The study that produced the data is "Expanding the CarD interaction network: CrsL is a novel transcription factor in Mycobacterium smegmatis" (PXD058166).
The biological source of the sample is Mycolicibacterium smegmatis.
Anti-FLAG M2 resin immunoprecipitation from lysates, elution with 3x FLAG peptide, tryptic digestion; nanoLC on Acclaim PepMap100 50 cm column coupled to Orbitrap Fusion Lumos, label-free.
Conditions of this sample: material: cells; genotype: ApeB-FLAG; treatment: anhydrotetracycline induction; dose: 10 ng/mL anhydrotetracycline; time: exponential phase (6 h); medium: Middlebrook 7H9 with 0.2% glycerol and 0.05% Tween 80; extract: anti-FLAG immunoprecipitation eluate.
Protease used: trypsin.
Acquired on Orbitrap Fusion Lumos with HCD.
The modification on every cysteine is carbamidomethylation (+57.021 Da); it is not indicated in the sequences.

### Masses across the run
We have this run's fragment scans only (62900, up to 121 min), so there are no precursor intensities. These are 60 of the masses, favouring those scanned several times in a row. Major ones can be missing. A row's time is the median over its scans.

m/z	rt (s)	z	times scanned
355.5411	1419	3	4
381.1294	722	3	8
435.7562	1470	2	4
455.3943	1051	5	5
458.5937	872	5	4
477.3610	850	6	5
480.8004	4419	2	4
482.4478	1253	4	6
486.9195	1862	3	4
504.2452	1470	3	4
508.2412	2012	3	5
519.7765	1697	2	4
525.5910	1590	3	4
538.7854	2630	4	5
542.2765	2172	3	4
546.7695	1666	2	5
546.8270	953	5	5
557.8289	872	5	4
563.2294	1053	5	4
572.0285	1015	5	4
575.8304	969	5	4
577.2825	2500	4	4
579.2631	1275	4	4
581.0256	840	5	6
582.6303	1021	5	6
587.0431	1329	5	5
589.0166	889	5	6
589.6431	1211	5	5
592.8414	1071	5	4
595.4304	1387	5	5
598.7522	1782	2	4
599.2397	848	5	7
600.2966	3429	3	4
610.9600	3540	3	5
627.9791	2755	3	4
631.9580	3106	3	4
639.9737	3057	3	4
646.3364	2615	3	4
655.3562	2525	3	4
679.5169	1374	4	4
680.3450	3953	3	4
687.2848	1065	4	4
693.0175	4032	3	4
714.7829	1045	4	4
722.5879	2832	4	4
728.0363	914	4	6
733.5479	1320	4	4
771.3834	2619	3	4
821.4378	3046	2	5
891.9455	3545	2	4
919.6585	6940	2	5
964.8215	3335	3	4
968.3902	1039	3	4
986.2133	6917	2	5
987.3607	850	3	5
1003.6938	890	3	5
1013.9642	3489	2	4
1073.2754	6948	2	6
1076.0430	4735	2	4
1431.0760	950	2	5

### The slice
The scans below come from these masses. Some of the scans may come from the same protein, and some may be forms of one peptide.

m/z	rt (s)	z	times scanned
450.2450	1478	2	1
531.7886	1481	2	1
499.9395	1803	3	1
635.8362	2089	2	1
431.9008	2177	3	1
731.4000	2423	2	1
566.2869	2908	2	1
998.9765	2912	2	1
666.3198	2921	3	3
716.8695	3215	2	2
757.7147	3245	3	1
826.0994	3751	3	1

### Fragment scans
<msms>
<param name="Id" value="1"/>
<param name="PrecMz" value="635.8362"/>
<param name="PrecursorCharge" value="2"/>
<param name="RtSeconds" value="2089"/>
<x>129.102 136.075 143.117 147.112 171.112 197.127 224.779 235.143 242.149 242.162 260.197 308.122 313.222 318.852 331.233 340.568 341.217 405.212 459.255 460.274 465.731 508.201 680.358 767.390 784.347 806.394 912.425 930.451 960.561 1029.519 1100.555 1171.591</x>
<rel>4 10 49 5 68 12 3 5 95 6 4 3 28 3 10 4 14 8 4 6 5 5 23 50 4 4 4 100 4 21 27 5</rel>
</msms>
Peptide candidates: {"VAAVYSGYEALK": "very strong"}
Protein: ATP-dependent DNA helicase UvrD2 (MSMEG_1952, A0QTT0)
Annotated peaks:
  147.11 y1
  260.20 y2
  331.23 y3
  460.27 y4
  680.36 y6
  767.39 y7
  930.45 y8
  465.73 y8++
  1029.52 y9
  1100.56 y10
  1171.59 y11
  171.11 b2
  242.15 b3
  341.22 b4
  129.10 y1-H2O
  313.22 y3-H2O
  143.12 a2
  308.12 YSG internal
  405.21 AAVY internal
  136.08 imm Y

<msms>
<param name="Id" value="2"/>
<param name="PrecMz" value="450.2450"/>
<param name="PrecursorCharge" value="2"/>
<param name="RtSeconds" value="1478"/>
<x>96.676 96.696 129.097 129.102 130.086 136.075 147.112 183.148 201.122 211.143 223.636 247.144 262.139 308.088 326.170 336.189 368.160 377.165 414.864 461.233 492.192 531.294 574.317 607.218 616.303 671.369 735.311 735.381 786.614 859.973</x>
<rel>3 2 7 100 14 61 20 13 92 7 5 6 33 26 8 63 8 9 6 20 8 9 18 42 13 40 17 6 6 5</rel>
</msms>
Peptide candidates: {"DIPLDAQK": "very strong"}
Protein: ATP-dependent DNA helicase UvrD2 (MSMEG_1952, A0QTT0)
Annotated peaks:
  147.11 y1
  461.23 y4
  574.32 y5
  671.37 y6
  336.19 y6++
  326.17 b3
  129.10 y1-H2O
  130.09 y1-NH3
  201.12 a2
  183.15 IP-CO internal
  211.14 IP internal

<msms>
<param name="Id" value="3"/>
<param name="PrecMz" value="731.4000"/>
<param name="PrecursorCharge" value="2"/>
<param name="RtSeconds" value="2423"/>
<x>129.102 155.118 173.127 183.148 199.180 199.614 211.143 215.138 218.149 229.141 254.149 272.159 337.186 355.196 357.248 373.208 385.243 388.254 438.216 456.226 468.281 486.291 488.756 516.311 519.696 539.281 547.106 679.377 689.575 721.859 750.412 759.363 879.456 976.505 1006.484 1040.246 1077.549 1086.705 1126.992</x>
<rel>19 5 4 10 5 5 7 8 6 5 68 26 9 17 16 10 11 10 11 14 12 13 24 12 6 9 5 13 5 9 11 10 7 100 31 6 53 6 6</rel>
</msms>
Peptide candidates: {"ASLITPEAYGAAVAK": "very strong"}
Protein: ATP-dependent DNA helicase UvrD2 (MSMEG_1952, A0QTT0)
Annotated peaks:
  218.15 y2
  388.25 y4
  516.31 y6
  679.38 y7
  750.41 y8
  879.46 y9
  976.51 y10
  488.76 y10++
  1077.55 y11
  539.28 y11++
  272.16 b3
  385.24 b4
  486.29 b5
  129.10 y1-H2O
  254.15 b3-H2O
  468.28 b5-H2O
  357.25 a4
  215.14 IT internal

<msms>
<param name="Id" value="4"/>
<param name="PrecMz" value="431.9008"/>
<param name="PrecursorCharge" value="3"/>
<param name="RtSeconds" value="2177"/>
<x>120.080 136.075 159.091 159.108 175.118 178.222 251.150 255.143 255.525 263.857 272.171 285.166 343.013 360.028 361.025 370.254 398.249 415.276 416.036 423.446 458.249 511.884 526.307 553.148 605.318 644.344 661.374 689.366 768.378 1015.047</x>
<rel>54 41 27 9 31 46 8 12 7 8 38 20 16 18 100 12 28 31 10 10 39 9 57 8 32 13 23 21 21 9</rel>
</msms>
Peptide candidates: {"RQLQYFWPR": "very strong"}
Protein: ATP-dependent DNA helicase UvrD2 (MSMEG_1952, A0QTT0)
Annotated peaks:
  175.12 y1
  272.17 y2
  458.25 y3
  605.32 y4
  768.38 y5
  285.17 b2
  398.25 b3
  526.31 b4
  689.37 b5
  255.14 y2-NH3
  370.25 a3
  661.37 a5
  120.08 imm F
  136.08 imm Y
  159.09 imm W

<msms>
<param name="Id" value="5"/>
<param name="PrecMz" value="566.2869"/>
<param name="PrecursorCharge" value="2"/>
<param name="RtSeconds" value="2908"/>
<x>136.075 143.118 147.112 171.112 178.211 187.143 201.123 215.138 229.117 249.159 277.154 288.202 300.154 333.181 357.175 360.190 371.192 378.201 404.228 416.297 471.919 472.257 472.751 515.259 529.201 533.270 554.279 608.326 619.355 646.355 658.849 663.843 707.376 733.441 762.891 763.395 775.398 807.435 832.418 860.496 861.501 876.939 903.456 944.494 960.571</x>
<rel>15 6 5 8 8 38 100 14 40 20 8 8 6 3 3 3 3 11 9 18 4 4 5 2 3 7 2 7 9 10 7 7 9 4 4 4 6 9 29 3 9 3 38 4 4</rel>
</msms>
Peptide candidates: {"DLAGEIEWAK": "very strong"}
Protein: ATP-dependent DNA helicase UvrD2 (MSMEG_1952, A0QTT0)
Annotated peaks:
  147.11 y1
  404.23 y3
  533.27 y4
  646.36 y5
  775.40 y6
  832.42 y7
  903.46 y8
  229.12 b2
  300.15 b3
  357.18 b4
  515.26 y4-H2O
  201.12 a2
  371.19 LAGE internal
Probably co-isolated: TIYILDEPTTGLHFEDIRK, 4+, precursor 566.05. Ions: b2 215.14, b3 378.20, y3 416.30, y6 807.44, y7 944.49

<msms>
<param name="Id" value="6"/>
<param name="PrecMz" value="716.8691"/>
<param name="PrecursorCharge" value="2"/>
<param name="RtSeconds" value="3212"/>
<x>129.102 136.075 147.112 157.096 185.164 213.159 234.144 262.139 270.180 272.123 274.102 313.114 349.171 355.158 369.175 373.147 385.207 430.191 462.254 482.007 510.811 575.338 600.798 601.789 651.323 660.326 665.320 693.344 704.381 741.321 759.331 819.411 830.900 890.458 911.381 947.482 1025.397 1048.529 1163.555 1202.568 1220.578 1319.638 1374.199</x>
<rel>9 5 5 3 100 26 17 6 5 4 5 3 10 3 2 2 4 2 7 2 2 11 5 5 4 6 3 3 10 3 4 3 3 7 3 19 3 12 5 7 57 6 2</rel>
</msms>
Peptide candidates: {"LVGDTGWELLDSK": "very strong"}
Protein: ATP-dependent DNA helicase UvrD2 (MSMEG_1952, A0QTT0)
Annotated peaks:
  147.11 y1
  234.14 y2
  349.17 y3
  462.25 y4
  575.34 y5
  704.38 y6
  890.46 y7
  947.48 y8
  1048.53 y9
  1163.56 y10
  1220.58 y11
  1319.64 y12
  660.33 y12++
  213.16 b2
  270.18 b3
  385.21 b4
  129.10 y1-H2O
  1202.57 y11-H2O
  601.79 y11-H2O++
  651.32 y12-H2O++
  185.16 a2
  157.10 VG internal
  272.12 VGD internal
  274.10 GDT internal
  373.15 GWE internal

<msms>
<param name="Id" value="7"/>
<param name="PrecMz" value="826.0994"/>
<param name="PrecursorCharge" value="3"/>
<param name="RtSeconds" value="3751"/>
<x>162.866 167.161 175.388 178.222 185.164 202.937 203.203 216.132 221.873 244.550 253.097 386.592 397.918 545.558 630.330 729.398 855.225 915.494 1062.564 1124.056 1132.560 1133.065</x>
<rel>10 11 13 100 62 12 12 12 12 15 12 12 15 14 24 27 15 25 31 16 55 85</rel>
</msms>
Peptide candidates: {"LVGDTGWELLDSKFSVVAQAANR": "weak"}
Protein: ATP-dependent DNA helicase UvrD2 (MSMEG_1952, A0QTT0), if the peptide is right
Annotated peaks:
  630.33 y6
  729.40 y7
  915.49 y9
  1062.56 y10
  1132.56 y21++
  1124.06 y21-NH3++
  185.16 a2
  216.13 SK internal
  1133.07 y21++ iso1

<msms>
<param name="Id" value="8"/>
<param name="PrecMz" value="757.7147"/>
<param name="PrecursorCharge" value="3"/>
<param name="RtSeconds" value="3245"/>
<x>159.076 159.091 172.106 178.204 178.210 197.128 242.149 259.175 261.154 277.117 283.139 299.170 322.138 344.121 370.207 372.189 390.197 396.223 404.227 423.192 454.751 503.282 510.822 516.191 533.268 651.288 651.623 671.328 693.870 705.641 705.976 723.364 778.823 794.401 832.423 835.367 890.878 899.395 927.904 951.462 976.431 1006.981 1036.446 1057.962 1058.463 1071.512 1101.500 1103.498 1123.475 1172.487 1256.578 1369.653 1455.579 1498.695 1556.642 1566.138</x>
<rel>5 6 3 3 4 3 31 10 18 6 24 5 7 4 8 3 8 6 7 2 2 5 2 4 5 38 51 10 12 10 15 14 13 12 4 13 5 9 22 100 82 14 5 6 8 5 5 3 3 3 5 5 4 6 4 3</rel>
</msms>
Compared with scan 5, the neutral mass is about 1139.56 Da heavier. The peaks in common include scan 5's y3, y4 and y7.
Peptide candidates: {"AGLQPSTDDVRDLAGEIEWAK": "strong"}
Protein: ATP-dependent DNA helicase UvrD2 (MSMEG_1952, A0QTT0)
Annotated peaks:
  404.23 y3
  533.27 y4
  832.42 y7
  693.87 y12++
  951.46 y17++
  242.15 b3
  370.21 b4
  1006.98 y18-NH3++
  299.17 GLQ internal
  396.22 GLQP internal
  516.19 PSTDD internal
  159.09 imm W
Probably co-isolated: SAYPGQITSNM(ox)FCAGYLEGGK, 3+, precursor 756.34. Ions: b2 159.08, y3 261.15, b3 322.14, y4 390.20, y5 503.28, y7 723.36, y8 794.40, y10 1101.50

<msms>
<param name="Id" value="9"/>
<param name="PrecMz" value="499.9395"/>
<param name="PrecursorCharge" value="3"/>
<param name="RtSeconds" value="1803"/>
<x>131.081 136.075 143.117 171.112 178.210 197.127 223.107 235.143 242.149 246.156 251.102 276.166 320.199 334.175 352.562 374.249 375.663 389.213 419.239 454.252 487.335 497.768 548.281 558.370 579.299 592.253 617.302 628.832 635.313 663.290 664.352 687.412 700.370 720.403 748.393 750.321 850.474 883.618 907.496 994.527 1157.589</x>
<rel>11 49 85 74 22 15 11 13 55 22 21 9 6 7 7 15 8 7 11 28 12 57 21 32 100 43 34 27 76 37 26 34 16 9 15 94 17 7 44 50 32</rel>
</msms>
Against scan 1, this peptide measures about 227.14 Da heavier. Recurring here: scan 1's b2 and b3. Moved by the same mass: scan 1's y1 to 374.25 (y3 here), y2 to 487.34 (y4 here), y3 to 558.37 (y5 here), y4 to 687.41 (y6 here), y6 to 907.50 (y8 here).
Peptide candidates: {"VAAVYSGYEALKAR": "very strong"}
Protein: ATP-dependent DNA helicase UvrD2 (MSMEG_1952, A0QTT0)
Annotated peaks:
  246.16 y2
  374.25 y3
  487.34 y4
  558.37 y5
  687.41 y6
  850.47 y7
  907.50 y8
  454.25 y8++
  994.53 y9
  497.77 y9++
  1157.59 y10
  579.30 y10++
  628.83 y11++
  664.35 y12++
  171.11 b2
  242.15 b3
  143.12 a2
  223.11 YS-CO internal
  251.10 YS internal
  334.18 AVY internal
  136.08 imm Y

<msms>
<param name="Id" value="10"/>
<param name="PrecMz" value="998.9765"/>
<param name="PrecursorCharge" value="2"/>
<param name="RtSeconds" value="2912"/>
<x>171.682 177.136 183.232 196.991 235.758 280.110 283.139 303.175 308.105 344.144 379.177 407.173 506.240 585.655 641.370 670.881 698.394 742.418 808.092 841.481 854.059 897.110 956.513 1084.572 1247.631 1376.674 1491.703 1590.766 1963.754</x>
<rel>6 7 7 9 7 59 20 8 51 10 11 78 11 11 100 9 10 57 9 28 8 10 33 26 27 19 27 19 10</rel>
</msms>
Peptide candidates: {"CFVVDEYQDVTPLQQR": "very strong"}
Protein: ATP-dependent DNA helicase UvrD2 (MSMEG_1952, A0QTT0)
Annotated peaks:
  303.18 y2
  641.37 y5
  742.42 y6
  841.48 y7
  956.51 y8
  1084.57 y9
  1247.63 y10
  1376.67 y11
  1491.70 y12
  1590.77 y13
  308.11 b2
  407.17 b3
  506.24 b4
  280.11 a2
  379.18 a3
  344.14 VDE internal

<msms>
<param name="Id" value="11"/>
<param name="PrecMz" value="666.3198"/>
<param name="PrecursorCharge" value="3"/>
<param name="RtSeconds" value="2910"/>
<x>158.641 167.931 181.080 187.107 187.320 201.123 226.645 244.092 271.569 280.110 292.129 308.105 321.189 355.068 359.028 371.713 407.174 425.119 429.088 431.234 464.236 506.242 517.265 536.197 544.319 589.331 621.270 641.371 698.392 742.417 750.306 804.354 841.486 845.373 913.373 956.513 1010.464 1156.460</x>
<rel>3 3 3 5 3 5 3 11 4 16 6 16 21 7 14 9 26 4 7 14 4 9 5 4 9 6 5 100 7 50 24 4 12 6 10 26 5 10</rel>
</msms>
Same neutral mass as scan 10, in a different charge state and at about the same time. The peaks in common include that scan's b2, b3, b4, y5, y6, y7 and y8.
Peptide candidates: {"CFVVDEYQDVTPLQQR": "very strong"}
Protein: ATP-dependent DNA helicase UvrD2 (MSMEG_1952, A0QTT0)
Annotated peaks:
  431.23 y3
  544.32 y4
  641.37 y5
  321.19 y5++
  742.42 y6
  371.71 y6++
  841.49 y7
  956.51 y8
  308.11 b2
  407.17 b3
  506.24 b4
  621.27 b5
  750.31 b6
  913.37 b7
  1156.46 b9
  280.11 a2
  201.12 VT internal
  244.09 QD internal
  292.13 YQ internal
  536.20 DEYQ internal

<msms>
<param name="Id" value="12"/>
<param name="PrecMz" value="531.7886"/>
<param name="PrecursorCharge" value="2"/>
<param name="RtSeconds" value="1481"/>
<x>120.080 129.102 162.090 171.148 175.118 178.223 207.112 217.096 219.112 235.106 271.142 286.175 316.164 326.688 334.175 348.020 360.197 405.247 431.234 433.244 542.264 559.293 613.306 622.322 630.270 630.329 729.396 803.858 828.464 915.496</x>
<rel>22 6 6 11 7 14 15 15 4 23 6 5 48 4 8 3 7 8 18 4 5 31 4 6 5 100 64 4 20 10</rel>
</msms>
Peptide candidates: {"FSVVAQAANR": "very strong"}
Protein: ATP-dependent DNA helicase UvrD2 (MSMEG_1952, A0QTT0)
Annotated peaks:
  175.12 y1
  360.20 y3
  431.23 y4
  559.29 y5
  630.33 y6
  729.40 y7
  828.46 y8
  915.50 y9
  235.11 b2
  334.18 b3
  433.24 b4
  542.26 y5-NH3
  613.31 y6-NH3
  217.10 b2-H2O
  316.16 b3-H2O
  207.11 a2
  405.25 a4
  286.18 SVV internal
  120.08 imm F

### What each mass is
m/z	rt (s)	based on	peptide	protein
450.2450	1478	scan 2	DIPLDAQK	ATP-dependent DNA helicase UvrD2 (A0QTT0)
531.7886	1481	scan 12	FSVVAQAANR	ATP-dependent DNA helicase UvrD2 (A0QTT0)
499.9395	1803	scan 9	VAAVYSGYEALKAR	ATP-dependent DNA helicase UvrD2 (A0QTT0)
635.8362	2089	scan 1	VAAVYSGYEALK	ATP-dependent DNA helicase UvrD2 (A0QTT0)
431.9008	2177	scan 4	RQLQYFWPR	ATP-dependent DNA helicase UvrD2 (A0QTT0)
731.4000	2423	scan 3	ASLITPEAYGAAVAK	ATP-dependent DNA helicase UvrD2 (A0QTT0)
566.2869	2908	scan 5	DLAGEIEWAK	ATP-dependent DNA helicase UvrD2 (A0QTT0)
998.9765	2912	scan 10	CFVVDEYQDVTPLQQR	ATP-dependent DNA helicase UvrD2 (A0QTT0)
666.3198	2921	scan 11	CFVVDEYQDVTPLQQR	ATP-dependent DNA helicase UvrD2 (A0QTT0)
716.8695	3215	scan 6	LVGDTGWELLDSK	ATP-dependent DNA helicase UvrD2 (A0QTT0)
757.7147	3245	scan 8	AGLQPSTDDVRDLAGEIEWAK	ATP-dependent DNA helicase UvrD2 (A0QTT0)
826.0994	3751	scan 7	LVGDTGWELLDSKFSVVAQAANR (uncertain)	ATP-dependent DNA helicase UvrD2 (A0QTT0), if the peptide is right

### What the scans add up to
- Scans 1, 2, 3, 4, 5, 6, 8, 9, 10, 11 and 12: 10 peptides of ATP-dependent DNA helicase UvrD2 (MSMEG_1952, A0QTT0). These scans cover residues 112-179, 183-204 and 240-255 of its 716 residues. Scan 7 may belong here too.